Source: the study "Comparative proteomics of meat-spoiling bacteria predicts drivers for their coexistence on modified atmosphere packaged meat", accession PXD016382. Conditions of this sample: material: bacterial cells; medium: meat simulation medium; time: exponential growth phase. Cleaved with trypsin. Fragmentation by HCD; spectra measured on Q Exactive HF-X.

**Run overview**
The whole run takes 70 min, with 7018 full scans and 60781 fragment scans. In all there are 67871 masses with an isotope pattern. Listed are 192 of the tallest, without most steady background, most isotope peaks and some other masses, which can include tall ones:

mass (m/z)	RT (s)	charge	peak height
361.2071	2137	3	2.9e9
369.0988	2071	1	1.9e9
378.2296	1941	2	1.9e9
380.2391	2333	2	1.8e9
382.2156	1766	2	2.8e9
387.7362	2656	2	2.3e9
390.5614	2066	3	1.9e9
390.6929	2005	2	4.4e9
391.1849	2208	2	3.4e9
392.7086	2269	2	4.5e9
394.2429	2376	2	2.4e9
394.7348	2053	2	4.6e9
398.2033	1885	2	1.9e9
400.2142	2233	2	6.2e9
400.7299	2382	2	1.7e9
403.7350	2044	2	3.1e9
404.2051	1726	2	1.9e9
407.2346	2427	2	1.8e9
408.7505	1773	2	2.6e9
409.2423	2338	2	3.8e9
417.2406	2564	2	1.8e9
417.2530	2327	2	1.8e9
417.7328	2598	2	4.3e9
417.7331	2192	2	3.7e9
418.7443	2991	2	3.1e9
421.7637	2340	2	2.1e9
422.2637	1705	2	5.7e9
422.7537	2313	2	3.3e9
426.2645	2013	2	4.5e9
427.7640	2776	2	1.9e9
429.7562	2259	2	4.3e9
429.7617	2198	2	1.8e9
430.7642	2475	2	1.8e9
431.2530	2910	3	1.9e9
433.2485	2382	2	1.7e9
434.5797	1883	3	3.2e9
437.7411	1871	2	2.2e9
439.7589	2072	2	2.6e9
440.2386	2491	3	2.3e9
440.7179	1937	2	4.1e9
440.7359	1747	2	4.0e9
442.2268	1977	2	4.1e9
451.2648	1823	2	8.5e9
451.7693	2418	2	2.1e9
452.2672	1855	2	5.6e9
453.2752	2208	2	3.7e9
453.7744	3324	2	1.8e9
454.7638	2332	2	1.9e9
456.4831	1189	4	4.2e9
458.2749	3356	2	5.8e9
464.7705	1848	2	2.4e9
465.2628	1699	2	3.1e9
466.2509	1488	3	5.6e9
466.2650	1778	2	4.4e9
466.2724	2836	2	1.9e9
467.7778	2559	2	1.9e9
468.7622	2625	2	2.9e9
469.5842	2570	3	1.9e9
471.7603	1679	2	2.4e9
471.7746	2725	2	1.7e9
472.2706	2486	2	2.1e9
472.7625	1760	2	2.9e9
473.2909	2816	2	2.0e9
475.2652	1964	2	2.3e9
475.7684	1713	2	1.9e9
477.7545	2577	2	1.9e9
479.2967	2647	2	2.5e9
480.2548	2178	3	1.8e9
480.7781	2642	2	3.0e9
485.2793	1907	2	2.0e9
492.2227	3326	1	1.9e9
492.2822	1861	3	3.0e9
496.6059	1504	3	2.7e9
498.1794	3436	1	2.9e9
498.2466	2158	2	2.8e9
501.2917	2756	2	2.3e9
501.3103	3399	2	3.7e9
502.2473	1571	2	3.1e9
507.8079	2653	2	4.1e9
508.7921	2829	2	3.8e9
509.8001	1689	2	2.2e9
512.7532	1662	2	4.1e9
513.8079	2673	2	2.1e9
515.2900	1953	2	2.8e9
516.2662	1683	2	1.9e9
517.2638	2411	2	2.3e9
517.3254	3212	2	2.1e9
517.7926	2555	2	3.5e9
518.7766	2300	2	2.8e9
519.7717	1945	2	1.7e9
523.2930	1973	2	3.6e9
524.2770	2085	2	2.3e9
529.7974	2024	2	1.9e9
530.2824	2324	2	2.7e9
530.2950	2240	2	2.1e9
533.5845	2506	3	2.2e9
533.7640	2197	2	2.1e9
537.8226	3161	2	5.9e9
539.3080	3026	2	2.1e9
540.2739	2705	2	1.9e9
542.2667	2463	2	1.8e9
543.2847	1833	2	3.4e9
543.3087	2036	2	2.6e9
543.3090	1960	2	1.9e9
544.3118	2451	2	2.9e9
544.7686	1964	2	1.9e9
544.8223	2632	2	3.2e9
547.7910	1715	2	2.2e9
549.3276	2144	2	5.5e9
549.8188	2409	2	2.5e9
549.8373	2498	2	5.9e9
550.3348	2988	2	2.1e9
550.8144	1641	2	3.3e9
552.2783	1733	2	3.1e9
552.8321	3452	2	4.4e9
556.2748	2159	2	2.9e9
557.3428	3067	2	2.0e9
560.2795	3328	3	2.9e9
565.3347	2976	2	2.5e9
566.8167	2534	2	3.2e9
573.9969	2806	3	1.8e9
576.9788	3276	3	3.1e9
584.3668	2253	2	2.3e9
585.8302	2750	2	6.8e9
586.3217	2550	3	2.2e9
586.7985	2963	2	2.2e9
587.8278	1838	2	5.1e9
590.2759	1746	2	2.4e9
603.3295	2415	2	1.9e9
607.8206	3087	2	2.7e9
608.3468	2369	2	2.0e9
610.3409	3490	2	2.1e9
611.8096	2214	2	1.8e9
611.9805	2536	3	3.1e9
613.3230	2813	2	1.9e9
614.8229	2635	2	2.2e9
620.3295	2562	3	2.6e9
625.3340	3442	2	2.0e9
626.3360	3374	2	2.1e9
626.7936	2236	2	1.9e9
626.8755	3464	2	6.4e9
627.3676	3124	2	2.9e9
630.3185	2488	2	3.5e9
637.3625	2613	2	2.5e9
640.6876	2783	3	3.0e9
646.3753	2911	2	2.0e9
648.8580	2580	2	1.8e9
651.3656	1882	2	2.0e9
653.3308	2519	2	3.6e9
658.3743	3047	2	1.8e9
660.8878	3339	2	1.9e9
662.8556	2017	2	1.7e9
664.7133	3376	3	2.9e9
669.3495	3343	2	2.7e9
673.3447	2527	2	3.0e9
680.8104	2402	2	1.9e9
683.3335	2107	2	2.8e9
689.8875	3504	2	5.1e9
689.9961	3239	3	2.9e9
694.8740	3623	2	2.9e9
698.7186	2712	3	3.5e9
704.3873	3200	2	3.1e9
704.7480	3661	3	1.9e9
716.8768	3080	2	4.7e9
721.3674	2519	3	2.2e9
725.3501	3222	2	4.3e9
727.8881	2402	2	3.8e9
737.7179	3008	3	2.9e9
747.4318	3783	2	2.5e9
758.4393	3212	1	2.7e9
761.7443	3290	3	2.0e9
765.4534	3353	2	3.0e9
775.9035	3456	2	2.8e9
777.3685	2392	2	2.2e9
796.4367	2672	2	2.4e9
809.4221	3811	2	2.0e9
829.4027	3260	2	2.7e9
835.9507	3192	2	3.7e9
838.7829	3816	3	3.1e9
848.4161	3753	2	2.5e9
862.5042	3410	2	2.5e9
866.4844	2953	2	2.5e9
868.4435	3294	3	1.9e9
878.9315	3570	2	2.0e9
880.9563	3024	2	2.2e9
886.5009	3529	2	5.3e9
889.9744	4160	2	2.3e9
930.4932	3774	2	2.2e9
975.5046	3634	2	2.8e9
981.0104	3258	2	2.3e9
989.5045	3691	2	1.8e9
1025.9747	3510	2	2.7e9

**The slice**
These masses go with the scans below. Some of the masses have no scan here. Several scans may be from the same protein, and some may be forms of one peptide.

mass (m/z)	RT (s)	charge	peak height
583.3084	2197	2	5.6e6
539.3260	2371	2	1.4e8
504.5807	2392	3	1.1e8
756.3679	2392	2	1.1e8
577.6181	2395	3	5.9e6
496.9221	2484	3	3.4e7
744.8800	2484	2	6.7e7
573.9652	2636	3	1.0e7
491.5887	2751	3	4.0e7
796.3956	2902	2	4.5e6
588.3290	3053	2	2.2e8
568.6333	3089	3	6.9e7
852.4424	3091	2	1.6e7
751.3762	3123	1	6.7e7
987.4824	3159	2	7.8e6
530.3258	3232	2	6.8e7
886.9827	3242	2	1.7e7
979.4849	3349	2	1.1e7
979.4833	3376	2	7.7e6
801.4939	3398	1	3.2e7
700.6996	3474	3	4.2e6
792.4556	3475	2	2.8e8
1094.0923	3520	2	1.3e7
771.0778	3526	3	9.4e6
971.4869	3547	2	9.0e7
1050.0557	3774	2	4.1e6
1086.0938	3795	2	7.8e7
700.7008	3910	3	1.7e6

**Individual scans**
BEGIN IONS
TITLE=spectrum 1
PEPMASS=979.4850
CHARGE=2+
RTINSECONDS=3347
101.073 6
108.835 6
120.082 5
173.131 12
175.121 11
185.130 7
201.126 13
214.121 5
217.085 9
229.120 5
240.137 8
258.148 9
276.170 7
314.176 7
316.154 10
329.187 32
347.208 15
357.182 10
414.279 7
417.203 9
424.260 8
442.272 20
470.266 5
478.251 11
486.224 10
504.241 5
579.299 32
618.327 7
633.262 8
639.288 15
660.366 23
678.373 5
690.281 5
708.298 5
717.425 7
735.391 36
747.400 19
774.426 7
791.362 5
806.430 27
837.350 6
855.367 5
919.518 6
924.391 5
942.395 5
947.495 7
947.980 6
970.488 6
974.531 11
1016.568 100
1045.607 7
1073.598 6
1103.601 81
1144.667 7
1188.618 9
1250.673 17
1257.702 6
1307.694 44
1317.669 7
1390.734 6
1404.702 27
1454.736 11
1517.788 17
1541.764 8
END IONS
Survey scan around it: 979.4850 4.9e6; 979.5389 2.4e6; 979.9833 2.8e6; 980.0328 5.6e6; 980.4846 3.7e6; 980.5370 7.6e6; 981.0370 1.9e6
Likeliest peptide: SLDTSM[+15.9949]GFSPLAGVTMATR [firm]
From: Acetate kinase (ackA, A0AB35FXS6)
Annotated peaks:
m/z 120.082: immonium F
m/z 173.131: a2
m/z 175.121: y1
m/z 185.130: internal LA
m/z 201.126: b2
m/z 217.085: internal DT
m/z 229.120: internal LD
m/z 240.137: internal GVT-H2O
m/z 258.148: internal GVT
m/z 276.170: y2
m/z 316.154: b3
m/z 329.187: internal AGVT
m/z 347.208: y3
m/z 417.203: b4
m/z 478.251: y4
m/z 486.224: b5-H2O
m/z 504.241: b5
m/z 579.299: y5
m/z 633.262: b6-H2O
m/z 678.373: y6
m/z 690.281: b7-H2O
m/z 708.298: b7
m/z 735.391: y7
m/z 806.430: y8
m/z 837.350: b8-H2O
m/z 855.367: b8
m/z 919.518: y9
m/z 924.391: b9-H2O
m/z 942.395: b9
m/z 970.488: prec-H2O++
m/z 1016.568: y10
m/z 1103.601: y11
m/z 1250.673: y12
m/z 1307.694: y13
m/z 1390.734: y14-CH4SO
m/z 1454.736: y14
m/z 1541.764: y15

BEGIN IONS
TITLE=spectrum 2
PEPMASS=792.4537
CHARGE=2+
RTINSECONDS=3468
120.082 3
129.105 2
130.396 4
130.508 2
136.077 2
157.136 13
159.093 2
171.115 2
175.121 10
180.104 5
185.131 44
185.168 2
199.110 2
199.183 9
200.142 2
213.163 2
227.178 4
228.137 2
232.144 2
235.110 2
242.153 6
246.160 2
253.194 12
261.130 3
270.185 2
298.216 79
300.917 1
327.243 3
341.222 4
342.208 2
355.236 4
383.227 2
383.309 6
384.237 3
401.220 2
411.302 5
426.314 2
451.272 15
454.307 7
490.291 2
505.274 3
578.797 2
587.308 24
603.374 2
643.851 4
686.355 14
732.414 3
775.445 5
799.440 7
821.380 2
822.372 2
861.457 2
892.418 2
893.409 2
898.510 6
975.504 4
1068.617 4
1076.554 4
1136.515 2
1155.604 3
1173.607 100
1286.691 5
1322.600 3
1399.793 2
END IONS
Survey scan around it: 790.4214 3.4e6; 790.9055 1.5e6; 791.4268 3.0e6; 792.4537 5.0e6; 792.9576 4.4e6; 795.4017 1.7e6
Likeliest peptide: ALLIPTNEELMIAR [firm]
From: Acetate kinase (ackA, A0AB35FXS6)
Annotated peaks:
m/z 157.136: a2
m/z 171.115: internal PT-CO
m/z 175.121: y1
m/z 185.131: b2
m/z 199.110: internal PT
m/z 199.183: internal LL-CO
m/z 227.178: internal LL
m/z 246.160: y2
m/z 298.216: b3
m/z 383.309: a4
m/z 411.302: b4
m/z 490.291: y4
m/z 578.797: y10-NH3++
m/z 587.308: y10++
m/z 603.374: y5
m/z 643.851: y11++
m/z 732.414: y6
m/z 861.457: y7
m/z 975.504: y8
m/z 1076.554: y9
m/z 1155.604: y10-H2O
m/z 1173.607: y10
m/z 1286.691: y11

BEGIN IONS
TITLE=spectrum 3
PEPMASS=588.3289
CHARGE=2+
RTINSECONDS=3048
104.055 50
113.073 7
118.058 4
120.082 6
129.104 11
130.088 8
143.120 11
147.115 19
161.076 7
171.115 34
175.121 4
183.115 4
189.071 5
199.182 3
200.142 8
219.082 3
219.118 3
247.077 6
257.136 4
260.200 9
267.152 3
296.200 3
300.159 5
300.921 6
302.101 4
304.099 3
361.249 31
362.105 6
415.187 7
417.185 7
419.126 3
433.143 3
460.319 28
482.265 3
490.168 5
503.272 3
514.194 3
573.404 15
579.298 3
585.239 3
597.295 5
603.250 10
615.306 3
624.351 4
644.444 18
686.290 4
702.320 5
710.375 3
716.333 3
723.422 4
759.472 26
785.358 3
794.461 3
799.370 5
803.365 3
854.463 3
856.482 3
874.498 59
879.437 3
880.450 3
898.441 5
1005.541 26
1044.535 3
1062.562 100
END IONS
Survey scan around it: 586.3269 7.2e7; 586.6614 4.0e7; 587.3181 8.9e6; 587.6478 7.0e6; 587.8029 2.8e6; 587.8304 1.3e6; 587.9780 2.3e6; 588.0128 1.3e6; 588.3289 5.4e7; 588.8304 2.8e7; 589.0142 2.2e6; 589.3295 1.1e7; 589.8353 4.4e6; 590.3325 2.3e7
Likeliest peptide: IGMDDAIVTIK [firm]
From: Acetate kinase (ackA, A0AB35FXS6)
Annotated peaks:
m/z 104.055: immonium M
m/z 129.104: y1-H2O
m/z 130.088: y1-NH3
m/z 143.120: a2
m/z 147.115: y1
m/z 161.076: internal GM-CO
m/z 171.115: b2
m/z 189.071: internal GM
m/z 219.082: internal MD-CO
m/z 247.077: internal MD
m/z 260.200: y2
m/z 300.159: internal DAI
m/z 302.101: internal DDA
m/z 304.099: internal GMD
m/z 361.249: y3
m/z 362.105: internal MDD
m/z 415.187: internal DDAI
m/z 417.185: b4
m/z 419.126: internal GMDD
m/z 433.143: internal MDDA
m/z 460.319: y4
m/z 503.272: y9++
m/z 573.404: y5
m/z 585.239: b6-H2O
m/z 603.250: b6
m/z 644.444: y6
m/z 716.333: b7
m/z 759.472: y7
m/z 856.482: y8-H2O
m/z 874.498: y8
m/z 898.441: b9-H2O
m/z 1005.541: y9
m/z 1062.562: y10

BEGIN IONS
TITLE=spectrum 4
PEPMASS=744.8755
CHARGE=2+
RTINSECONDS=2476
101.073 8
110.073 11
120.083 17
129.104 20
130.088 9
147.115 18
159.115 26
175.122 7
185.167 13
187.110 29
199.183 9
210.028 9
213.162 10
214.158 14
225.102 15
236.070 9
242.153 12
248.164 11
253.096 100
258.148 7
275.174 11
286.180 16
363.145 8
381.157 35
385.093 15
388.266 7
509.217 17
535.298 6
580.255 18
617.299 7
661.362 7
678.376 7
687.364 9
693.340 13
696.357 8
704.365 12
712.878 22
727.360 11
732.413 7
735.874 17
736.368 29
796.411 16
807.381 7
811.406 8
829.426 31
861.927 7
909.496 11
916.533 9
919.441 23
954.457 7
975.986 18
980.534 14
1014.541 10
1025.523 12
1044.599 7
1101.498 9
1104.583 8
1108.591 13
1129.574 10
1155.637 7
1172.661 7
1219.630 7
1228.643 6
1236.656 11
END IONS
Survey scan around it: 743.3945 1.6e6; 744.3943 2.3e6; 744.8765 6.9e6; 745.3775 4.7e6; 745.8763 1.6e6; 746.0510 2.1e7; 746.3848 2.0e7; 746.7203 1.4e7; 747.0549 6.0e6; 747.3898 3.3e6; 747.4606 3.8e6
Likeliest peptide: DHQQAINFM[+15.9949]LQK [firm]
From: Acetate kinase (ackA, A0AB35FXS6)
Annotated peaks:
m/z 101.073: immonium Q
m/z 110.073: immonium H
m/z 120.083: immonium F
m/z 129.104: y1-H2O
m/z 130.088: y1-NH3
m/z 147.115: y1
m/z 214.158: internal LQ-CO
m/z 225.102: a2
m/z 242.153: internal LQ
m/z 253.096: b2
m/z 258.148: y2-NH3
m/z 275.174: y2
m/z 363.145: b3-H2O
m/z 381.157: b3
m/z 509.217: b4
m/z 535.298: y4
m/z 580.255: b5
m/z 687.364: y11++
m/z 693.340: b6
m/z 712.878: prec-CH4SO++
m/z 732.413: y6-CH4SO
m/z 735.874: prec-H2O++
m/z 736.368: prec-NH3++
m/z 796.411: y6
m/z 807.381: b7
m/z 909.496: y7
m/z 916.533: y8-CH4SO
m/z 954.457: b8
m/z 980.534: y8
m/z 1044.599: y9-CH4SO
m/z 1101.498: b9
m/z 1108.591: y9
m/z 1172.661: y10-CH4SO
m/z 1219.630: y10-NH3
m/z 1236.656: y10

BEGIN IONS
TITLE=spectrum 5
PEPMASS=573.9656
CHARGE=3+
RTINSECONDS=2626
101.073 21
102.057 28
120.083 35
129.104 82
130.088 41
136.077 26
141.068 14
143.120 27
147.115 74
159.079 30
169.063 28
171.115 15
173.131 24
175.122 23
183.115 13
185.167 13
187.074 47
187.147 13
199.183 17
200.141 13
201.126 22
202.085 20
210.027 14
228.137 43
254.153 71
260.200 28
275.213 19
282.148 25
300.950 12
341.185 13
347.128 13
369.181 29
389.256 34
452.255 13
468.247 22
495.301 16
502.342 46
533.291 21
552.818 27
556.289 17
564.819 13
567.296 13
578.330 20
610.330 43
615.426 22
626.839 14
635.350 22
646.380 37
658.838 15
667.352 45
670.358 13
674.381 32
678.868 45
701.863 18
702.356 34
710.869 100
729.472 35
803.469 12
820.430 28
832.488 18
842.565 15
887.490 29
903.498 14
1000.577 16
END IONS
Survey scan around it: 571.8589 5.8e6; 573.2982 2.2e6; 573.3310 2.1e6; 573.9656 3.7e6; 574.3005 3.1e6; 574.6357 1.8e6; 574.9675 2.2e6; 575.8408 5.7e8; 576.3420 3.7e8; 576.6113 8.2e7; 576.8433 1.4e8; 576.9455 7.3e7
Likeliest peptide: EGLSNDDM[+15.9949]LNILNKK [firm]
From: Acetate kinase (ackA, A0AB35FXS6)
Annotated peaks:
m/z 102.057: a1
m/z 129.104: y1-H2O
m/z 130.088: y1-NH3
m/z 143.120: internal GL-CO
m/z 147.115: y1
m/z 159.079: a2
m/z 169.063: b2-H2O
m/z 171.115: internal GL
m/z 173.131: internal LS-CO
m/z 183.115: internal LS-H2O
m/z 187.074: b2
m/z 200.141: internal LN-CO
m/z 201.126: internal LS
m/z 202.085: internal SN
m/z 228.137: internal LN
m/z 275.213: y2
m/z 282.148: b3-H2O
m/z 369.181: b4-H2O
m/z 389.256: y3
m/z 495.301: y8++
m/z 502.342: y4
m/z 552.818: y9++
m/z 578.330: y10-CH4SO++
m/z 610.330: y10++
m/z 615.426: y5
m/z 635.350: y11-CH4SO++
m/z 658.838: y11-NH3++
m/z 667.352: y11++
m/z 678.868: y12-CH4SO++
m/z 701.863: y12-H2O++
m/z 702.356: y12-NH3++
m/z 710.869: y12++
m/z 729.472: y6
m/z 842.565: y7

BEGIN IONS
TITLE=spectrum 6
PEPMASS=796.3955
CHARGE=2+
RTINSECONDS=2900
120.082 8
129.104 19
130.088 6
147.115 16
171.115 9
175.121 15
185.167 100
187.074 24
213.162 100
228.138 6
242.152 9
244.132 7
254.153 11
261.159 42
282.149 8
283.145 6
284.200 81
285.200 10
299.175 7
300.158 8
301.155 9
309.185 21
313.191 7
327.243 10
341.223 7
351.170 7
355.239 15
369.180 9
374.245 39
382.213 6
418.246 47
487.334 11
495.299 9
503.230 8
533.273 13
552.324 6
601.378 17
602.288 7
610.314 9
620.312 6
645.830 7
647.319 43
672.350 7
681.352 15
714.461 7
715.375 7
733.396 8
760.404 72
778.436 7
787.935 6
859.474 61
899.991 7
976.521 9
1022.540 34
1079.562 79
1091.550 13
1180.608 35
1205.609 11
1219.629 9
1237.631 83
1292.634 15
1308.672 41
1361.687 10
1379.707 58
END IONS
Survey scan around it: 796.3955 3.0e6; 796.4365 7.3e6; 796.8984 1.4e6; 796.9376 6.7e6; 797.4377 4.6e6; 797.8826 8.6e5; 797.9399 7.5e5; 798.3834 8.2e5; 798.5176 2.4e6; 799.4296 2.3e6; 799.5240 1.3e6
Compared with scan 5, this peptide measures about 128.10 Da lighter. The peaks in common include that scan's b2 and y1. Moved by the same mass: that scan's y3 to 261.159 (y2 here), y4 to 374.245 (y3 here), y5 to 487.334 (y4 here), y6 to 601.378 (y5 here), y7 to 714.461 (y6 here).
Likeliest peptide: EGLSNDDM[+15.9949]LNILNK [firm]
From: Acetate kinase (ackA, A0AB35FXS6)
Annotated peaks:
m/z 129.104: y1-H2O
m/z 130.088: y1-NH3
m/z 147.115: y1
m/z 187.074: b2
m/z 244.132: y2-NH3
m/z 261.159: y2
m/z 282.149: b3-H2O
m/z 300.158: b3
m/z 369.180: b4-H2O
m/z 374.245: y3
m/z 487.334: y4
m/z 601.378: y5
m/z 714.461: y6
m/z 976.521: y8
m/z 1091.550: y9
m/z 1205.609: y10
m/z 1292.634: y11
Another precursor seems to contribute: IVAAGTGYVLNDGSVR (2+, m/z 796.43): y1 175.121, b2 213.162, b3 284.200, b4 355.239, y4 418.246, y5 533.273, y6 647.319, b8 733.396, y7 760.404, y8 859.474, y9 1022.540, y10 1079.562, y11 1180.608, y12 1237.631, y13 1308.672, y14 1379.707

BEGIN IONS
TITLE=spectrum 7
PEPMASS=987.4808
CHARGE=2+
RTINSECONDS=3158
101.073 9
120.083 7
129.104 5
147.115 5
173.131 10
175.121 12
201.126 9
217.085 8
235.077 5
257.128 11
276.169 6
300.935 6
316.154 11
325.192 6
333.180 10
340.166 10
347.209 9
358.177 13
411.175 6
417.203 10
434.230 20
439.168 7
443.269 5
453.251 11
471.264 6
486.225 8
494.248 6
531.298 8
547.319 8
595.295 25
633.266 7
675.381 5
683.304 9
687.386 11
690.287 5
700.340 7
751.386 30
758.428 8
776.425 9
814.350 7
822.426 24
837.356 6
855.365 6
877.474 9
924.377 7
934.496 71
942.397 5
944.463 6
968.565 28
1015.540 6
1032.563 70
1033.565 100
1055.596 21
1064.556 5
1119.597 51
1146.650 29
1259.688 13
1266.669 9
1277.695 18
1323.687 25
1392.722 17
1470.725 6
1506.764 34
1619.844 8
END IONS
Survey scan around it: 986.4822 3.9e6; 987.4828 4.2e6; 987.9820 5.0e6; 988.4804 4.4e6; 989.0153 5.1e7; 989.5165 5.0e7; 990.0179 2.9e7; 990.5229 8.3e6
Against scan 1, the neutral mass is about 15.99 Da heavier. The peaks in common include that scan's b2, b3, b4, b8, b9, y1, y2 and y3. Moved by the same mass: scan 1's y4 to 494.248, y5 to 595.295, y7 to 751.386, y8 to 822.426, y10 to 1032.563.
Likeliest peptide: SLDTSM[+15.9949]GFSPLAGVTM[+15.9949]ATR [firm]
From: Acetate kinase (ackA, A0AB35FXS6)
Annotated peaks:
m/z 120.083: immonium F
m/z 173.131: a2
m/z 175.121: y1
m/z 201.126: b2
m/z 276.169: y2
m/z 316.154: b3
m/z 347.209: y3
m/z 417.203: b4
m/z 439.168: internal SM[+15.9949]GF
m/z 486.225: b5-H2O
m/z 494.248: y4
m/z 531.298: y5-CH4SO
m/z 595.295: y5
m/z 633.266: b6-H2O
m/z 687.386: y7-CH4SO
m/z 690.287: b7-H2O
m/z 751.386: y7
m/z 758.428: y8-CH4SO
m/z 822.426: y8
m/z 837.356: b8-H2O
m/z 855.365: b8
m/z 942.397: b9
m/z 968.565: y10-CH4SO
m/z 1015.540: y10-NH3
m/z 1032.563: y10
m/z 1055.596: y11-CH4SO
m/z 1119.597: y11
m/z 1259.688: y13-CH4SO
m/z 1266.669: y12
m/z 1323.687: y13
m/z 1470.725: y14

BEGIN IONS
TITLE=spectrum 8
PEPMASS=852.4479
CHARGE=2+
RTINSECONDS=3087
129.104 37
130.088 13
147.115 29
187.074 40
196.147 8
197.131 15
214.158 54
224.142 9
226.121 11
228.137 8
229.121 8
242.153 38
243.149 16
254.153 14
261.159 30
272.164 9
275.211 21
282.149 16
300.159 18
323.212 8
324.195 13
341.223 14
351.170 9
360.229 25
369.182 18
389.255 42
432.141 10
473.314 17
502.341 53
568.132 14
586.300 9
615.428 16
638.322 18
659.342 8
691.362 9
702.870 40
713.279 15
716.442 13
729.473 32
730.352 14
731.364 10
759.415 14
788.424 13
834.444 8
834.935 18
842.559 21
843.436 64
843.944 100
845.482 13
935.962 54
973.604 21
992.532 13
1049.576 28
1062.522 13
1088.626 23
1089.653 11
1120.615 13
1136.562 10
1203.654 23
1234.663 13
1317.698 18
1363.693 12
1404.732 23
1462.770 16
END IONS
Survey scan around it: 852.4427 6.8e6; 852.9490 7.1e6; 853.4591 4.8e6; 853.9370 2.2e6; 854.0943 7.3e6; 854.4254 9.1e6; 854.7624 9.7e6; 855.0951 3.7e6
Compared with scan 5, the neutral mass is about 15.99 Da lighter. Shared peaks include that scan's b2, y1, y2, y3, y4, y5, y6 and y7. Shifted by that mass, divided by the ion's charge: that scan's y12++ to 702.870.
Likeliest peptide: EGLSNDDMLNILNKK [firm]
From: Acetate kinase (ackA, A0AB35FXS6)
Annotated peaks:
m/z 129.104: y1-H2O
m/z 130.088: y1-NH3
m/z 147.115: y1
m/z 187.074: b2
m/z 228.137: internal LN
m/z 243.149: internal NK
m/z 272.164: a3
m/z 275.211: y2
m/z 282.149: b3-H2O
m/z 300.159: b3
m/z 369.182: b4-H2O
m/z 389.255: y3
m/z 432.141: internal SNDD
m/z 502.341: y4
m/z 615.428: y5
m/z 702.870: y12++
m/z 713.279: b7-H2O
m/z 729.473: y6
m/z 759.415: y13++
m/z 842.559: y7
m/z 843.436: prec-H2O++
m/z 843.944: prec-H2O++ isotope
m/z 973.604: y8
m/z 1088.626: y9
m/z 1203.654: y10
m/z 1317.698: y11
m/z 1404.732: y12
Another precursor seems to contribute: QIVENAGFEGSVIVNK (2+, m/z 852.46): b2 242.153, y2 261.159, b3 341.223, y3 360.229, y4 473.314, y7 716.442, y8 845.482, y10 1049.576, y11 1120.615, y12 1234.663, y13 1363.693, y14 1462.770

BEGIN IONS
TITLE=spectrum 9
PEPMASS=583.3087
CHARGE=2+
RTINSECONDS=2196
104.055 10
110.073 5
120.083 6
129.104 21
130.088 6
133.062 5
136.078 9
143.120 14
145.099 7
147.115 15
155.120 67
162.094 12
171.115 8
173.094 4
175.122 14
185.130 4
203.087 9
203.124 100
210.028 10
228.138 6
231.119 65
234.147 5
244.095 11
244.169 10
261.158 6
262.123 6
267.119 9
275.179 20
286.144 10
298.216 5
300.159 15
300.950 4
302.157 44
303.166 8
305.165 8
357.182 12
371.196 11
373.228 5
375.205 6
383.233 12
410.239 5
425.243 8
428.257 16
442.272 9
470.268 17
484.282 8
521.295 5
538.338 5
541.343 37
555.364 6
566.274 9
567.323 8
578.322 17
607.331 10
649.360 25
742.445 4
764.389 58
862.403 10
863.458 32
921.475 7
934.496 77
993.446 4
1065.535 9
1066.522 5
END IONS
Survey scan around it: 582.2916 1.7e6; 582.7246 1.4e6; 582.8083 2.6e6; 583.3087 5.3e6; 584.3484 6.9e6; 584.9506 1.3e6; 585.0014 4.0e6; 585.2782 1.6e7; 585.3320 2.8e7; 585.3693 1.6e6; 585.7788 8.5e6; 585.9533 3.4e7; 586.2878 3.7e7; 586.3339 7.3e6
Likeliest peptide: TMAVNAGSSSLK [good]
From: Acetate kinase (ackA, A0AB35FXS6)
Annotated peaks:
m/z 104.055: immonium M
m/z 130.088: y1-NH3
m/z 147.115: y1
m/z 521.295: y5
m/z 578.322: y6
m/z 649.360: y7

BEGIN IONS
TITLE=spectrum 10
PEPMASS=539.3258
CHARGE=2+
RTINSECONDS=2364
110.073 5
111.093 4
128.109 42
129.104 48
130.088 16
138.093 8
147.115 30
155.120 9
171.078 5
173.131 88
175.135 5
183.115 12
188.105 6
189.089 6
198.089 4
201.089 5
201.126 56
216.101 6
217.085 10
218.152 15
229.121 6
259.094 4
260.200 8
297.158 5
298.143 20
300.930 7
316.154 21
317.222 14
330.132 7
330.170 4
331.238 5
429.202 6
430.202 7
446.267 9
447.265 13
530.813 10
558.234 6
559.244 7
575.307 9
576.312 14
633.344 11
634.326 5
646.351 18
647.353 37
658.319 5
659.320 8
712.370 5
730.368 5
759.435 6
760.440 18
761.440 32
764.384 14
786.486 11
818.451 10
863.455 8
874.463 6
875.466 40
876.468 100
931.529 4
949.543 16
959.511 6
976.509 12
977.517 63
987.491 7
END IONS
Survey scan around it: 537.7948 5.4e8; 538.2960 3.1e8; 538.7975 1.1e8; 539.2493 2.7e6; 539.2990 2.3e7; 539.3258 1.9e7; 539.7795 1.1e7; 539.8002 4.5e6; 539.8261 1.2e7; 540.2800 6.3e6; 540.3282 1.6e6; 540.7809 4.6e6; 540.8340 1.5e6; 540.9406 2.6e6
Likeliest peptide: KYENVLAIK [good]
From: Acetate kinase (ackA, A0AB35FXS6)
Annotated peaks:
m/z 129.104: y1-H2O
m/z 130.088: y1-NH3
m/z 147.115: y1
m/z 260.200: y2
m/z 331.238: y3
m/z 530.813: prec-NH3++
m/z 634.326: b5
m/z 786.486: y7
m/z 818.451: b7
m/z 931.529: b8
m/z 949.543: y8
Another precursor seems to contribute: VTDLAEEVAK (2+, m/z 537.79): b2 201.126, y2 218.152, b3 316.154, y3 317.222, y4 446.267, y5 575.307, y6 646.351, y7 759.435, y8 874.463

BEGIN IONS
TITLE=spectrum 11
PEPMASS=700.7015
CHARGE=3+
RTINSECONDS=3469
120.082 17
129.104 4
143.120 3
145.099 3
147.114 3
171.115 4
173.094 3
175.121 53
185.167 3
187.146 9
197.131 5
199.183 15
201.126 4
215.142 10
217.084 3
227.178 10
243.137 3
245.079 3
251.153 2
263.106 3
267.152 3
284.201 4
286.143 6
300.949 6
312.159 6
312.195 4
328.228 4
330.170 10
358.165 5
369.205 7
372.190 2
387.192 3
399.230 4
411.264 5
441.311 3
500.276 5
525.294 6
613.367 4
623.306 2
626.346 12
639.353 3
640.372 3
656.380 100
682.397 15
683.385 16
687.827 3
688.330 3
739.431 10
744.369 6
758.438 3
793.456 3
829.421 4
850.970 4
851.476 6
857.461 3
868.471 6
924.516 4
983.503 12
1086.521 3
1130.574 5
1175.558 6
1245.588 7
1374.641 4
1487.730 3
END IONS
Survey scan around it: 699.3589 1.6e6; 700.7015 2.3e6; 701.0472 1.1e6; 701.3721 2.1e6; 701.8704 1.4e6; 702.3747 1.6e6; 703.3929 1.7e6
Likeliest peptide: LTDLGIIEDFN[+0.9840]EITGVGHR [firm]
From: Acetate kinase (ackA, A0AB35FXS6)
Annotated peaks:
m/z 120.082: immonium F
m/z 143.120: internal LG-CO
m/z 171.115: internal LG
m/z 175.121: y1
m/z 187.146: a2
m/z 197.131: b2-H2O
m/z 199.183: internal II-CO
m/z 215.142: b2
m/z 217.084: internal TD
m/z 227.178: internal II
m/z 243.137: internal IE
m/z 245.079: internal ED
m/z 263.106: internal DF
m/z 284.201: internal LGI
m/z 286.143: internal DLG
m/z 312.159: b3-H2O
m/z 330.170: b3
m/z 358.165: internal IED
m/z 369.205: y3
m/z 387.192: internal TDLG
m/z 399.230: internal DLGI
m/z 500.276: b5
m/z 525.294: y5
m/z 613.367: b6
m/z 623.306: y11++
m/z 626.346: y6
m/z 687.827: y12++
m/z 688.330: y12++ isotope
m/z 739.431: y7
m/z 744.369: y13++
m/z 829.421: y15++
m/z 868.471: y8
m/z 983.503: y9
m/z 1130.574: y10
m/z 1245.588: y11
m/z 1374.641: y12
m/z 1487.730: y13

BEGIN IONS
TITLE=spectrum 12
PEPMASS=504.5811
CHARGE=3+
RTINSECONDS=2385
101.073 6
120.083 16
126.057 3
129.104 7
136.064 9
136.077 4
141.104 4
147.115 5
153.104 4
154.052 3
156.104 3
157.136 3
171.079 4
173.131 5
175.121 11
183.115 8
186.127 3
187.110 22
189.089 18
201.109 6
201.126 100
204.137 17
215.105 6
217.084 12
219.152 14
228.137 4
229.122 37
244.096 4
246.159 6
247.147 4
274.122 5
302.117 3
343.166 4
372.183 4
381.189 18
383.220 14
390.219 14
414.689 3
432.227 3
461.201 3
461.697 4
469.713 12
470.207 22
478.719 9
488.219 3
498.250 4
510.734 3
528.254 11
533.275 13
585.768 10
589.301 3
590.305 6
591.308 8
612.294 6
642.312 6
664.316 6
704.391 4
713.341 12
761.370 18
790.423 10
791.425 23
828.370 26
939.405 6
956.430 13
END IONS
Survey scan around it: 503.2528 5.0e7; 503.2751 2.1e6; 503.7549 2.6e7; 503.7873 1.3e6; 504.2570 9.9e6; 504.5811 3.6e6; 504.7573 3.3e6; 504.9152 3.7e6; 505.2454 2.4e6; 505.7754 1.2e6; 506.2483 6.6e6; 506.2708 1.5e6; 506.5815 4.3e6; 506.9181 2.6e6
Likeliest peptide: DLLDVQDTNDHAR [firm]
From: Acetate kinase (ackA, A0AB35FXS6)
Annotated peaks:
m/z 101.073: immonium Q
m/z 175.121: y1
m/z 187.110: internal DV-CO
m/z 189.089: internal DT-CO
m/z 201.126: a2
m/z 215.105: internal DV
m/z 217.084: internal DT
m/z 228.137: internal VQ
m/z 229.122: b2
m/z 244.096: internal QD
m/z 246.159: y2
m/z 343.166: internal DVQ
m/z 383.220: y3
m/z 414.689: y7++
m/z 469.713: y8-H2O++
m/z 470.207: y8-NH3++
m/z 478.719: y8++
m/z 498.250: y4
m/z 528.254: y9++
m/z 585.768: y10++
m/z 612.294: y5
m/z 642.312: y11++
m/z 713.341: y6
m/z 828.370: y7
m/z 939.405: y8-NH3
m/z 956.430: y8
Another precursor seems to contribute: VFPMTAEGR (2+, m/z 504.26): b2 247.147, y4 432.227, y5 533.275, y6 664.316, y7 761.370

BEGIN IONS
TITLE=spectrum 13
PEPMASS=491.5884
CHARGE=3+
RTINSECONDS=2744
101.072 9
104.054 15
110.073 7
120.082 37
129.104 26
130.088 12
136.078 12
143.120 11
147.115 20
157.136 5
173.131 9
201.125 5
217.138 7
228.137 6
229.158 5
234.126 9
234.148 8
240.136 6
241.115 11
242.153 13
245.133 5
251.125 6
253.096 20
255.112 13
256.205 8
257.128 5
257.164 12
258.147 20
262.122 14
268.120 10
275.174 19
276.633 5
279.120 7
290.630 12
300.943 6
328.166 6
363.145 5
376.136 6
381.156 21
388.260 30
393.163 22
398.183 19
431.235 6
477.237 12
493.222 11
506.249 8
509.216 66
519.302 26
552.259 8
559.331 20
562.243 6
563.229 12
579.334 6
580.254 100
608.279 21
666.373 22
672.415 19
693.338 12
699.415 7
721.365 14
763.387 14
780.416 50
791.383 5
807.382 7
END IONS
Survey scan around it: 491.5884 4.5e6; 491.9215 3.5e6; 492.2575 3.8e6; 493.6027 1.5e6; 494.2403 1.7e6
Compared with scan 4, the neutral mass is about 15.99 Da lighter. Shared peaks include that scan's b2, b3, b4, b5, b6, b7, y1 and y2. Shifted by that mass: scan 4's y4 to 519.302, y6 to 780.416.
Likeliest peptide: DHQQAINFMLQK [firm]
From: Acetate kinase (ackA, A0AB35FXS6)
Annotated peaks:
m/z 101.072: immonium Q
m/z 104.054: immonium M
m/z 110.073: immonium H
m/z 120.082: immonium F
m/z 129.104: y1-H2O
m/z 130.088: y1-NH3
m/z 147.115: y1
m/z 217.138: internal ML-CO
m/z 228.137: internal IN
m/z 234.126: internal NF-CO
m/z 242.153: internal LQ
m/z 245.133: internal ML
m/z 251.125: internal FM-CO
m/z 253.096: b2
m/z 255.112: b4++
m/z 257.128: internal QQ
m/z 257.164: y2-H2O
m/z 258.147: y2-NH3
m/z 262.122: internal NF
m/z 275.174: y2
m/z 279.120: internal FM
m/z 290.630: b5++
m/z 328.166: internal QQA
m/z 363.145: b3-H2O
m/z 381.156: b3
m/z 388.260: y3
m/z 393.163: internal NFM
m/z 506.249: internal INFM
m/z 509.216: b4
m/z 519.302: y4
m/z 552.259: a5
m/z 562.243: b5-H2O
m/z 563.229: b5-NH3
m/z 580.254: b5
m/z 666.373: y5
m/z 693.338: b6
m/z 763.387: y6-NH3
m/z 780.416: y6
m/z 807.382: b7

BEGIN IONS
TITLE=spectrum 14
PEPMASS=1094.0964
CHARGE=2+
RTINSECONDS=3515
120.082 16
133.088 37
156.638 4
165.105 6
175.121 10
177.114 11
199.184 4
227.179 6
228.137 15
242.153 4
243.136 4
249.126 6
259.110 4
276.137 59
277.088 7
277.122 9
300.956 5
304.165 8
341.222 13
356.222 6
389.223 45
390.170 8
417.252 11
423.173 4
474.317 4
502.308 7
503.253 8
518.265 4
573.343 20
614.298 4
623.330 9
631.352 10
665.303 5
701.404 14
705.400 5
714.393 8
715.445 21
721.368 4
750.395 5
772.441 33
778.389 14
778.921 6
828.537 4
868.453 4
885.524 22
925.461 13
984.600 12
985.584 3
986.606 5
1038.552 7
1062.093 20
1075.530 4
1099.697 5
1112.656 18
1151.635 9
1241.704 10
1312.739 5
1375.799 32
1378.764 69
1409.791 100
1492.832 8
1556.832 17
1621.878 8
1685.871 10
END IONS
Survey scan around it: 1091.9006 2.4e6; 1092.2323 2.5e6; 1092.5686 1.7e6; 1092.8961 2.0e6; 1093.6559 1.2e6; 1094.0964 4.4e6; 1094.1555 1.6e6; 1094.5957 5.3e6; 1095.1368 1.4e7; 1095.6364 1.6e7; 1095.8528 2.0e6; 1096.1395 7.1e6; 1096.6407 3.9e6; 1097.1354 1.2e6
Likeliest peptide: FQLLEM[+15.9949]PAEQVIAQGVIER [firm]
From: Acetate kinase (ackA, A0AB35FXS6)
Annotated peaks:
m/z 120.082: immonium F
m/z 175.121: y1
m/z 199.184: internal LL-CO
m/z 227.179: internal LL
m/z 228.137: internal QV
m/z 242.153: internal QL
m/z 243.136: internal LE
m/z 259.110: b2-NH3
m/z 276.137: b2
m/z 277.088: internal EM[+15.9949]
m/z 304.165: y2
m/z 341.222: internal QVI
m/z 356.222: internal LLE
m/z 389.223: b3
m/z 417.252: y3
m/z 502.308: b4
m/z 573.343: y5
m/z 631.352: b5
m/z 701.404: y6
m/z 705.400: y13++
m/z 714.393: b6-CH4SO
m/z 750.395: a6
m/z 772.441: y7
m/z 778.389: b6
m/z 778.921: y14++
m/z 885.524: y8
m/z 984.600: y9
m/z 1062.093: prec-CH4SO++
m/z 1075.530: b9
m/z 1112.656: y10
m/z 1241.704: y11
m/z 1312.739: y12
m/z 1409.791: y13
m/z 1492.832: y14-CH4SO
m/z 1556.832: y14
m/z 1621.878: y15-CH4SO
m/z 1685.871: y15

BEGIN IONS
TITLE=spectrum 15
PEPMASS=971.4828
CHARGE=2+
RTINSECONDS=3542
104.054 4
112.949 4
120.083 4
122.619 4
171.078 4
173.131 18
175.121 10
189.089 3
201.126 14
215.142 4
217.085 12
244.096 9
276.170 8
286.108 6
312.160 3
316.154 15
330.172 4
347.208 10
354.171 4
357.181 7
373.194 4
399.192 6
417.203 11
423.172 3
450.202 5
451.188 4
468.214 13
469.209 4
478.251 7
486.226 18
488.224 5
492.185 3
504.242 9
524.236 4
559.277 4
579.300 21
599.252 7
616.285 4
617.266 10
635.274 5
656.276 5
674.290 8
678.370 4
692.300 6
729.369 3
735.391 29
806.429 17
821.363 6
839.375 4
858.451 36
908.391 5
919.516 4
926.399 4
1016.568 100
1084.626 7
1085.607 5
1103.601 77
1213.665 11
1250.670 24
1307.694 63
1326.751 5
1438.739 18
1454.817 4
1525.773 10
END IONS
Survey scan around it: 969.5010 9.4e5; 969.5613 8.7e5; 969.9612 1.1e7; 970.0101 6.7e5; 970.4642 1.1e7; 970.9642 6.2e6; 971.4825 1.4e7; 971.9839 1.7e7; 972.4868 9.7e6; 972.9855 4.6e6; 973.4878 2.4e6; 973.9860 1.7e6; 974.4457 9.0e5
Relative to scan 1, the neutral mass is about 16.00 Da lighter. Shared peaks include scan 1's y6, y7, y8, y9, y10, y11, y12 and y13. Shifted by that mass: scan 1's b7 to 692.300, b8 to 839.375, b9 to 926.399, y14 to 1438.739, y15 to 1525.773.
Likeliest peptide: SLDTSMGFSPLAGVTMATR [firm]
From: Acetate kinase (ackA, A0AB35FXS6)
Annotated peaks:
m/z 104.054: immonium M
m/z 120.083: immonium F
m/z 171.078: internal TS-H2O
m/z 173.131: a2
m/z 175.121: y1
m/z 189.089: internal TS
m/z 201.126: b2
m/z 217.085: internal DT
m/z 276.170: y2
m/z 312.160: internal LDT-H2O
m/z 316.154: b3
m/z 330.172: internal LDT
m/z 347.208: y3
m/z 399.192: b4-H2O
m/z 417.203: b4
m/z 423.172: internal SMGF
m/z 478.251: y4
m/z 486.226: b5-H2O
m/z 504.242: b5
m/z 579.300: y5
m/z 617.266: b6-H2O
m/z 635.274: b6
m/z 674.290: b7-H2O
m/z 678.370: y6
m/z 692.300: b7
m/z 735.391: y7
m/z 806.429: y8
m/z 821.363: b8-H2O
m/z 839.375: b8
m/z 908.391: b9-H2O
m/z 919.516: y9
m/z 926.399: b9
m/z 1016.568: y10
m/z 1103.601: y11
m/z 1250.670: y12
m/z 1307.694: y13
m/z 1438.739: y14
m/z 1525.773: y15

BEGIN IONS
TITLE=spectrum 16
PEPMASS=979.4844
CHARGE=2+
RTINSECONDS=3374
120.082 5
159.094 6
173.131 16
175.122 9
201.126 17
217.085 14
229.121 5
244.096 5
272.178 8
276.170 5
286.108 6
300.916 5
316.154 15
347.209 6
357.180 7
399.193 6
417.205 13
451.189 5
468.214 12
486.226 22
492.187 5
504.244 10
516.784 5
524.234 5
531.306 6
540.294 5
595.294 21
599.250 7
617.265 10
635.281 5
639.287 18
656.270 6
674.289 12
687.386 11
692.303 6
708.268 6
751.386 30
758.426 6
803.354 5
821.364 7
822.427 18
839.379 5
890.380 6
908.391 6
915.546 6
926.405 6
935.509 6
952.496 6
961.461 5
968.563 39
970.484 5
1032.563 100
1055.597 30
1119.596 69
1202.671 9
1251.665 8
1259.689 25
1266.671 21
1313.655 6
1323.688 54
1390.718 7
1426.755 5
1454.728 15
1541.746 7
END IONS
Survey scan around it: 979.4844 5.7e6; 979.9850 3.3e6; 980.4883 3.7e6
The same precursor as scan 1 and at about the same time. A modification may sit on another residue here, which would move the fragments between the two sites. Recurring here: that scan's b2, b3, b4, y1, y2, y3 and y14.
Likeliest peptide: SLDTSMGFSPLAGVTM[+15.9949]ATR [firm]
From: Acetate kinase (ackA, A0AB35FXS6)
Annotated peaks:
m/z 120.082: immonium F
m/z 173.131: a2
m/z 175.122: y1
m/z 201.126: b2
m/z 217.085: internal DT
m/z 229.121: internal LD
m/z 276.170: y2
m/z 316.154: b3
m/z 347.209: y3
m/z 399.193: b4-H2O
m/z 417.205: b4
m/z 486.226: b5-H2O
m/z 516.784: y10++
m/z 595.294: y5
m/z 617.265: b6-H2O
m/z 635.281: b6
m/z 674.289: b7-H2O
m/z 687.386: y7-CH4SO
m/z 692.303: b7
m/z 751.386: y7
m/z 758.426: y8-CH4SO
m/z 821.364: b8-H2O
m/z 822.427: y8
m/z 839.379: b8
m/z 908.391: b9-H2O
m/z 926.405: b9
m/z 935.509: y9
m/z 968.563: y10-CH4SO
m/z 970.484: prec-H2O++
m/z 1032.563: y10
m/z 1055.597: y11-CH4SO
m/z 1119.596: y11
m/z 1202.671: y12-CH4SO
m/z 1259.689: y13-CH4SO
m/z 1266.671: y12
m/z 1323.688: y13
m/z 1454.728: y14

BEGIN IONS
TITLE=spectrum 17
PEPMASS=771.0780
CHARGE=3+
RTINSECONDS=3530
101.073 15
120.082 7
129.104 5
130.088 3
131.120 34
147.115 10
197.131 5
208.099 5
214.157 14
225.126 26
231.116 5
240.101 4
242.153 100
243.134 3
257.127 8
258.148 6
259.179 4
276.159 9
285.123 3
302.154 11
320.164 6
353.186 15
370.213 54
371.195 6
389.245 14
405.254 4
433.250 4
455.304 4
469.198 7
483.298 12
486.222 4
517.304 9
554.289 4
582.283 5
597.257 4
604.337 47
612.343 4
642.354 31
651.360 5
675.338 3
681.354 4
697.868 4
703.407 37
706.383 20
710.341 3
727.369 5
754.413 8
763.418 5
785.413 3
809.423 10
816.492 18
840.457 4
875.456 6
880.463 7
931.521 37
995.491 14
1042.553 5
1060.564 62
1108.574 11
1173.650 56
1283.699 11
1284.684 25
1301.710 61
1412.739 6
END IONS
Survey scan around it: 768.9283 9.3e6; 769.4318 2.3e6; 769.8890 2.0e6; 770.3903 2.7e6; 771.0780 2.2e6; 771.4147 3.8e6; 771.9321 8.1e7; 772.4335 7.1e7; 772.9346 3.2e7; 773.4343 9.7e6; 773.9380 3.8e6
Likeliest peptide: no reliable match

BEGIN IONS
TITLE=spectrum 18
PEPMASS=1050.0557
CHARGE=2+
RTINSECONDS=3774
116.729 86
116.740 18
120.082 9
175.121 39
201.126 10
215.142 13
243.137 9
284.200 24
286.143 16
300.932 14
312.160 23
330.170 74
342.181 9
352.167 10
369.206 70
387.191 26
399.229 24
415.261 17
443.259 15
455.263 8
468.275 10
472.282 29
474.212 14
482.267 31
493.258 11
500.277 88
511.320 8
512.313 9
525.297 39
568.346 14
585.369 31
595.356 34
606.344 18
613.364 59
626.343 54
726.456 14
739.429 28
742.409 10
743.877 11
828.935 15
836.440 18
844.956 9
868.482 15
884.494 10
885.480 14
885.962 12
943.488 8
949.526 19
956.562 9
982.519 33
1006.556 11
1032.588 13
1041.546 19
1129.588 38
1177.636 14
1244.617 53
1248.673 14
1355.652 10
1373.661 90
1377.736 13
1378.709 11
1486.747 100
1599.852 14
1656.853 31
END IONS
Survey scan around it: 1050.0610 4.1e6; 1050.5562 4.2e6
Compared with scan 11, this peptide measures about 0.99 Da lighter. Shared peaks include that scan's b5, b6, y1, y3, y5, y6, y7 and y8. Moved by the same mass: that scan's y9 to 982.519, y10 to 1129.588, y11 to 1244.617, y12 to 1373.661, y13 to 1486.747.
Likeliest peptide: LTDLGIIEDFNEITGVGHR [firm]
From: Acetate kinase (ackA, A0AB35FXS6)
Annotated peaks:
m/z 120.082: immonium F
m/z 175.121: y1
m/z 215.142: b2
m/z 243.137: internal IE
m/z 284.200: internal LGI
m/z 286.143: internal DLG
m/z 312.160: b3-H2O
m/z 330.170: b3
m/z 369.206: y3
m/z 387.191: internal TDLG
m/z 399.229: internal DLGI
m/z 415.261: a4
m/z 443.259: b4
m/z 468.275: y4
m/z 472.282: a5
m/z 482.267: b5-H2O
m/z 500.277: b5
m/z 525.297: y5
m/z 585.369: a6
m/z 595.356: b6-H2O
m/z 613.364: b6
m/z 626.343: y6
m/z 739.429: y7
m/z 743.877: y13++
m/z 828.935: y15++
m/z 868.482: y8
m/z 885.480: y16++
m/z 982.519: y9
m/z 1041.546: prec-NH3++
m/z 1129.588: y10
m/z 1244.617: y11
m/z 1355.652: y12-H2O
m/z 1373.661: y12
m/z 1486.747: y13
m/z 1656.853: y15

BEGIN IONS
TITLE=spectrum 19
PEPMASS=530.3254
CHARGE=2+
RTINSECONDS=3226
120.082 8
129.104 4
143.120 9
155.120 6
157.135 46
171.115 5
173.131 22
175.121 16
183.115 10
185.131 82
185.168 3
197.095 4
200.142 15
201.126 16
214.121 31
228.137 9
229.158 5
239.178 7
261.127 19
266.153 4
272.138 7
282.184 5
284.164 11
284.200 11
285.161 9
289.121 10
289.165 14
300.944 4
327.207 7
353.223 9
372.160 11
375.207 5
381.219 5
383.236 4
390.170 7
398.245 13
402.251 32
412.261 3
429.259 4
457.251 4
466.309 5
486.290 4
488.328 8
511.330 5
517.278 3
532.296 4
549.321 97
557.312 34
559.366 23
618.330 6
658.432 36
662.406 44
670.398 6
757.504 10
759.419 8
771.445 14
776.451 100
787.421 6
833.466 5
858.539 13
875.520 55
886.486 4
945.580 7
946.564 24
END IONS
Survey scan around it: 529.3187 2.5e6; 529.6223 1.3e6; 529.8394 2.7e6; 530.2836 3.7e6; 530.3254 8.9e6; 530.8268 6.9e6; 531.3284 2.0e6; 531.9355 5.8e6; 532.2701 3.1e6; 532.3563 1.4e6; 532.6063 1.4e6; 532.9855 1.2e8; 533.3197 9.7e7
Likeliest peptide: LAVNIFINR [firm]
From: Acetate kinase (ackA, A0AB35FXS6)
Annotated peaks:
m/z 120.082: immonium F
m/z 143.120: internal AV-CO
m/z 157.135: a2
m/z 171.115: internal AV
m/z 175.121: y1
m/z 185.131: b2
m/z 200.142: internal NI-CO
m/z 214.121: internal VN
m/z 228.137: internal NI
m/z 272.138: y2-NH3
m/z 284.200: b3
m/z 285.161: internal AVN
m/z 289.165: y2
m/z 327.207: internal VNI
m/z 375.207: internal NIF
m/z 381.219: b4-NH3
m/z 398.245: b4
m/z 402.251: y3
m/z 511.330: b5
m/z 532.296: y4-NH3
m/z 549.321: y4
m/z 662.406: y5
m/z 759.419: y6-NH3
m/z 776.451: y6
m/z 875.520: y7
m/z 946.564: y8
Another precursor seems to contribute: LSTVVASILR (2+, m/z 529.84): b2 201.126, y4 488.328, y5 559.366, y6 658.432, y7 757.504, y9 945.580

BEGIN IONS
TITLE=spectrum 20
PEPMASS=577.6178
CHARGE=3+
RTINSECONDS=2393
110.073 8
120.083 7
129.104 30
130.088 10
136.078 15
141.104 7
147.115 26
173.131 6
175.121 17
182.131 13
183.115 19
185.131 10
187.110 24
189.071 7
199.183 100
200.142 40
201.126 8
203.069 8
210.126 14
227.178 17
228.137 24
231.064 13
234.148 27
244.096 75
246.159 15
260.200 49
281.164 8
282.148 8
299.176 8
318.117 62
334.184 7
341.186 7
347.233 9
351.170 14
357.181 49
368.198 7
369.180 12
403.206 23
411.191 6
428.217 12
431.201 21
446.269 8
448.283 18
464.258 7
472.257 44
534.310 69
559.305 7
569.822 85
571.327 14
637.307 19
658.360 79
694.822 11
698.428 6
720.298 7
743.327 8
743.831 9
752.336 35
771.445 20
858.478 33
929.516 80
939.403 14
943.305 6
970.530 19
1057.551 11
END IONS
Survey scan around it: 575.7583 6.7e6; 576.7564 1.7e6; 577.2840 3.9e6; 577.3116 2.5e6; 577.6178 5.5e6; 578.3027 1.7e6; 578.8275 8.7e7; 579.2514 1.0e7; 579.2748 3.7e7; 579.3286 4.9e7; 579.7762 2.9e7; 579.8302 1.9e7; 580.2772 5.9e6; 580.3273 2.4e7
Likeliest peptide: LIDDSEDEDHITLSK with an M+1 precursor [firm]
From: Acetate kinase (ackA, A0AB35FXS6)
Annotated peaks:
m/z 110.073: immonium H
m/z 129.104: y1-H2O
m/z 130.088: y1-NH3
m/z 147.115: y1
m/z 199.183: a2
m/z 227.178: b2
m/z 234.148: y2
m/z 347.233: y3
m/z 448.283: y4
m/z 637.307: y11++
m/z 694.822: y12++
m/z 698.428: y6
m/z 743.327: y13-H2O++
m/z 743.831: y13-H2O++ isotope
m/z 752.336: y13++

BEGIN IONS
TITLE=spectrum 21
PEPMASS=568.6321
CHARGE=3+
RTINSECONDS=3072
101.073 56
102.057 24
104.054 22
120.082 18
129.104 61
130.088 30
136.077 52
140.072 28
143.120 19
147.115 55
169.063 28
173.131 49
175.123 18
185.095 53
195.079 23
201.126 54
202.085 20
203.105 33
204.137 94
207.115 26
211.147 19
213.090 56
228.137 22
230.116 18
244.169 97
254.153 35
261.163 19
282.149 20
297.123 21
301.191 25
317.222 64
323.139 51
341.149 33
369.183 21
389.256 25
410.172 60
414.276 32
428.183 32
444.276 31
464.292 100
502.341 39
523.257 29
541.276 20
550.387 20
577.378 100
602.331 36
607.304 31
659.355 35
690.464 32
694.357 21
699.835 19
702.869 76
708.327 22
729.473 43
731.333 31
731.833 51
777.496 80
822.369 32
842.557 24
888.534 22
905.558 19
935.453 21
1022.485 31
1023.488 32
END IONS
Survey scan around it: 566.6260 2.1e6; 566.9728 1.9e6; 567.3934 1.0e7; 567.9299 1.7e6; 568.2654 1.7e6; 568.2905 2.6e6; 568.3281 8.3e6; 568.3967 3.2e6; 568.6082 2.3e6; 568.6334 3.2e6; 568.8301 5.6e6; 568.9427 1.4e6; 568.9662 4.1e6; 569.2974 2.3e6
The same neutral mass as scan 8, at another charge and at about the same time. The peaks in common include that scan's y1, y3, y4, y6, y7 and y12++.
Likeliest peptide: EGLSNDDMLNILNKK [firm]
From: Acetate kinase (ackA, A0AB35FXS6)
Annotated peaks:
m/z 102.057: a1
m/z 104.054: immonium M
m/z 129.104: y1-H2O
m/z 130.088: y1-NH3
m/z 147.115: y1
m/z 169.063: b2-H2O
m/z 282.149: b3-H2O
m/z 369.183: b4-H2O
m/z 389.256: y3
m/z 502.341: y4
m/z 602.331: y10++
m/z 659.355: y11++
m/z 694.357: y12-NH3++
m/z 702.869: y12++
m/z 729.473: y6
m/z 842.557: y7

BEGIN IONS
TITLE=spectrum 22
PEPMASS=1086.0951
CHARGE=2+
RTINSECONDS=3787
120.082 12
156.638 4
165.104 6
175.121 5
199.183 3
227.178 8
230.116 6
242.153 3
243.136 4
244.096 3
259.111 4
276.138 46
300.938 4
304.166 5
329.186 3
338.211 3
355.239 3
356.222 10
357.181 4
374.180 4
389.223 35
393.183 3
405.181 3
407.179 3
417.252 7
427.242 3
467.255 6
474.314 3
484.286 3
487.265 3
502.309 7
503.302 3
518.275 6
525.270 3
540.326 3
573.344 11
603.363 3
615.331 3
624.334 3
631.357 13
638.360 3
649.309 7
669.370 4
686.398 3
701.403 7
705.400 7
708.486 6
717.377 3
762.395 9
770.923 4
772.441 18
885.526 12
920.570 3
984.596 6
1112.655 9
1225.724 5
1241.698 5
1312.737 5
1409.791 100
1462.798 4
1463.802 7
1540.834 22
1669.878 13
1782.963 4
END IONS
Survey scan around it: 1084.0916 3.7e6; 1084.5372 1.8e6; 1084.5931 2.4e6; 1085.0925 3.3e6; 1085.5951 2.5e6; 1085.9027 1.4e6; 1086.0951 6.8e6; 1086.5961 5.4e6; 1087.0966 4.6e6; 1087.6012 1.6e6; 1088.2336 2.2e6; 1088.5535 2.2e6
Against scan 14, this peptide measures about 16.00 Da lighter. The peaks in common include that scan's y7, y8, y9, y10, y11, y12, y13 and y13++. Moved by the same mass, divided by the ion's charge: scan 14's b6 to 762.395, y14 to 1540.834, y14++ to 770.923, y15 to 1669.878.
Likeliest peptide: FQLLEMPAEQVIAQGVIER [firm]
From: Acetate kinase (ackA, A0AB35FXS6)
Annotated peaks:
m/z 120.082: immonium F
m/z 175.121: y1
m/z 199.183: internal LL-CO
m/z 227.178: internal LL
m/z 242.153: internal QL
m/z 243.136: internal LE
m/z 259.111: b2-NH3
m/z 276.138: b2
m/z 304.166: y2
m/z 338.211: internal LLE-H2O
m/z 355.239: internal QLL
m/z 356.222: internal LLE
m/z 357.181: internal EQV
m/z 374.180: internal LEM
m/z 389.223: b3
m/z 417.252: y3
m/z 474.314: a4
m/z 484.286: y9-NH3++
m/z 487.265: internal LLEM
m/z 502.309: b4
m/z 525.270: internal PAEQV
m/z 573.344: y5
m/z 631.357: b5
m/z 638.360: internal PAEQVI
m/z 701.403: y6
m/z 705.400: y13++
m/z 762.395: b6
m/z 770.923: y14++
m/z 772.441: y7
m/z 885.526: y8
m/z 984.596: y9
m/z 1112.655: y10
m/z 1241.698: y11
m/z 1312.737: y12
m/z 1409.791: y13
m/z 1540.834: y14
m/z 1669.878: y15
m/z 1782.963: y16

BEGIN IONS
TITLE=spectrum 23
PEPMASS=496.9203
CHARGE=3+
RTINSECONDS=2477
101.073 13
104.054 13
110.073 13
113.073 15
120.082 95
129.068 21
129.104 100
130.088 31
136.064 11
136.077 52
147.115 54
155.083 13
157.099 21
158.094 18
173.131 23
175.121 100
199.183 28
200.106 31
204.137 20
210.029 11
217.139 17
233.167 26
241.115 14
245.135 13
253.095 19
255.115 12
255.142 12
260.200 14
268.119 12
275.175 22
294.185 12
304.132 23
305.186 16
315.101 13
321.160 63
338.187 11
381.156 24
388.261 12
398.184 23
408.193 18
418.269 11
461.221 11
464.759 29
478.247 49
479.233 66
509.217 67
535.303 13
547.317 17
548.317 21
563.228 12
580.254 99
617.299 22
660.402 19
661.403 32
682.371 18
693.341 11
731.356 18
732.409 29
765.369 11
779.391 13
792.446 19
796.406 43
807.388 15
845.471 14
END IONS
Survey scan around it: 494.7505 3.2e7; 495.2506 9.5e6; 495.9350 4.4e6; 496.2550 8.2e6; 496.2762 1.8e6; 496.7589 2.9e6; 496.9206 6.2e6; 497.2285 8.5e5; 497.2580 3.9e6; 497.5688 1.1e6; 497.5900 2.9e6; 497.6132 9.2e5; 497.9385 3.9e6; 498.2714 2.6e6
Same neutral mass as scan 4, at another charge and at about the same time. The peaks in common include scan 4's b4, b5, b6, b7, y1, y2, y4 and y6.
Likeliest peptide: DHQQAINFM[+15.9949]LQK [firm]
From: Acetate kinase (ackA, A0AB35FXS6)
Annotated peaks:
m/z 101.073: immonium Q
m/z 104.054: immonium M
m/z 110.073: immonium H
m/z 120.082: immonium F
m/z 129.104: y1-H2O
m/z 130.088: y1-NH3
m/z 147.115: y1
m/z 253.095: b2
m/z 255.115: b4++
m/z 275.175: y2
m/z 381.156: b3
m/z 388.261: y3
m/z 509.217: b4
m/z 535.303: y4
m/z 563.228: b5-NH3
m/z 580.254: b5
m/z 682.371: y5
m/z 693.341: b6
m/z 732.409: y6-CH4SO
m/z 779.391: y6-NH3
m/z 796.406: y6
m/z 807.388: b7
Another precursor seems to contribute: AGAMIEITGK (2+, m/z 495.78): b2 129.068, b3 200.106, y2 204.137, y3 305.186, y4 418.269, y5 547.317, y6 660.402

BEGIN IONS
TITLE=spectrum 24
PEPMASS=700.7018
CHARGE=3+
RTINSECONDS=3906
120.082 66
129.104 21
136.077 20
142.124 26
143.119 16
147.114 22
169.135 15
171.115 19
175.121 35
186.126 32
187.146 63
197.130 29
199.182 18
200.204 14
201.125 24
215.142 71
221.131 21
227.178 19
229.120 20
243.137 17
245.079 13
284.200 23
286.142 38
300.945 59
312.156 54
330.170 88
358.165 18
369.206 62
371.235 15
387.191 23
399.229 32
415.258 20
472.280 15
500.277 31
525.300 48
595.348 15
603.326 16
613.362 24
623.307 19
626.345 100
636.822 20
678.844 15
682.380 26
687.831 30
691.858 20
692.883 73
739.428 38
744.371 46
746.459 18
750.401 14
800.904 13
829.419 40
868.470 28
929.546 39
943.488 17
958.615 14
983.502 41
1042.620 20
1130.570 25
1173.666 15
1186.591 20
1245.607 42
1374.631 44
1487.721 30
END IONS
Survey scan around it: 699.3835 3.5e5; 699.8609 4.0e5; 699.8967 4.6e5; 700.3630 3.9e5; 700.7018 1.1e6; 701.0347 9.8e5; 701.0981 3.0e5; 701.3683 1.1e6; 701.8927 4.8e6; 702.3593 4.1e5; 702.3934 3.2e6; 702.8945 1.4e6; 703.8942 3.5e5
Same precursor as scan 11, but 7 min later. Recurring here: that scan's y10, y11, y11++, y12, y12++, y13, y13++ and y15++.
Likeliest peptide: LTDLGIIEDFN[+0.9840]EITGVGHR [firm]
From: Acetate kinase (ackA, A0AB35FXS6)
Annotated peaks:
m/z 120.082: immonium F
m/z 143.119: internal LG-CO
m/z 171.115: internal LG
m/z 175.121: y1
m/z 187.146: a2
m/z 197.130: b2-H2O
m/z 199.182: internal II-CO
m/z 201.125: internal DL-CO
m/z 215.142: b2
m/z 227.178: internal II
m/z 229.120: internal DL
m/z 243.137: internal IE
m/z 245.079: internal ED
m/z 284.200: internal LGI
m/z 286.142: internal DLG
m/z 312.156: b3-H2O
m/z 330.170: b3
m/z 358.165: internal IED
m/z 369.206: y3
m/z 371.235: internal ITGV
m/z 387.191: internal TDLG
m/z 399.229: internal DLGI
m/z 472.280: a5
m/z 500.277: b5
m/z 525.300: y5
m/z 595.348: b6-H2O
m/z 613.362: b6
m/z 623.307: y11++
m/z 626.345: y6
m/z 687.831: y12++
m/z 739.428: y7
m/z 744.371: y13++
m/z 800.904: y14++
m/z 829.419: y15++
m/z 868.470: y8
m/z 943.488: y17++
m/z 983.502: y9
m/z 1130.570: y10
m/z 1245.607: y11
m/z 1374.631: y12
m/z 1487.721: y13

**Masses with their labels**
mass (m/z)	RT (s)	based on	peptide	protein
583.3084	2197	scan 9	TMAVNAGSSSLK	ackA
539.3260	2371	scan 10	KYENVLAIK	ackA
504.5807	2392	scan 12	DLLDVQDTNDHAR	ackA
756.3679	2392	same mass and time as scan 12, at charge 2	DLLDVQDTNDHAR	ackA
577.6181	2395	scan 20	LIDDSEDEDHITLSK with an M+1 precursor	ackA
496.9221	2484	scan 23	DHQQAINFM[+15.9949]LQK	ackA
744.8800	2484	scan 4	DHQQAINFM[+15.9949]LQK	ackA
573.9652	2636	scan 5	EGLSNDDM[+15.9949]LNILNKK	ackA
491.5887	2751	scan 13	DHQQAINFMLQK	ackA
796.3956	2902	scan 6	EGLSNDDM[+15.9949]LNILNK	ackA
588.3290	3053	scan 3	IGMDDAIVTIK	ackA
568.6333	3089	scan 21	EGLSNDDMLNILNKK	ackA
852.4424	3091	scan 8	EGLSNDDMLNILNKK	ackA
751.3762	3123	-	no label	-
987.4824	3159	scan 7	SLDTSM[+15.9949]GFSPLAGVTM[+15.9949]ATR	ackA
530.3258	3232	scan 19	LAVNIFINR	ackA
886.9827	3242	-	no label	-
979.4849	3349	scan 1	SLDTSM[+15.9949]GFSPLAGVTMATR	ackA
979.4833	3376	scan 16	SLDTSMGFSPLAGVTM[+15.9949]ATR	ackA
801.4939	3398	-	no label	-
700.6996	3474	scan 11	LTDLGIIEDFN[+0.9840]EITGVGHR	ackA
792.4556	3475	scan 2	ALLIPTNEELMIAR	ackA
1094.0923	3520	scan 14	FQLLEM[+15.9949]PAEQVIAQGVIER	ackA
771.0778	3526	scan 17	no label	-
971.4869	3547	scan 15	SLDTSMGFSPLAGVTMATR	ackA
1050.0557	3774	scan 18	LTDLGIIEDFNEITGVGHR	ackA
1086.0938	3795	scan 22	FQLLEMPAEQVIAQGVIER	ackA
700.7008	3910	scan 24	LTDLGIIEDFN[+0.9840]EITGVGHR	ackA

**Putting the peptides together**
- Scans 1, 2, 3, 4, 5, 6, 7, 8, 9, 10, 11, 12, 13, 14, 15, 16, 18, 19, 20, 21, 22, 23 and 24: 13 peptides of Acetate kinase (ackA, A0AB35FXS6). These scans cover residues 4-45, 53-67, 73-112, 244-262, 278-292, 307-328 and 397-410 of its 416 residues.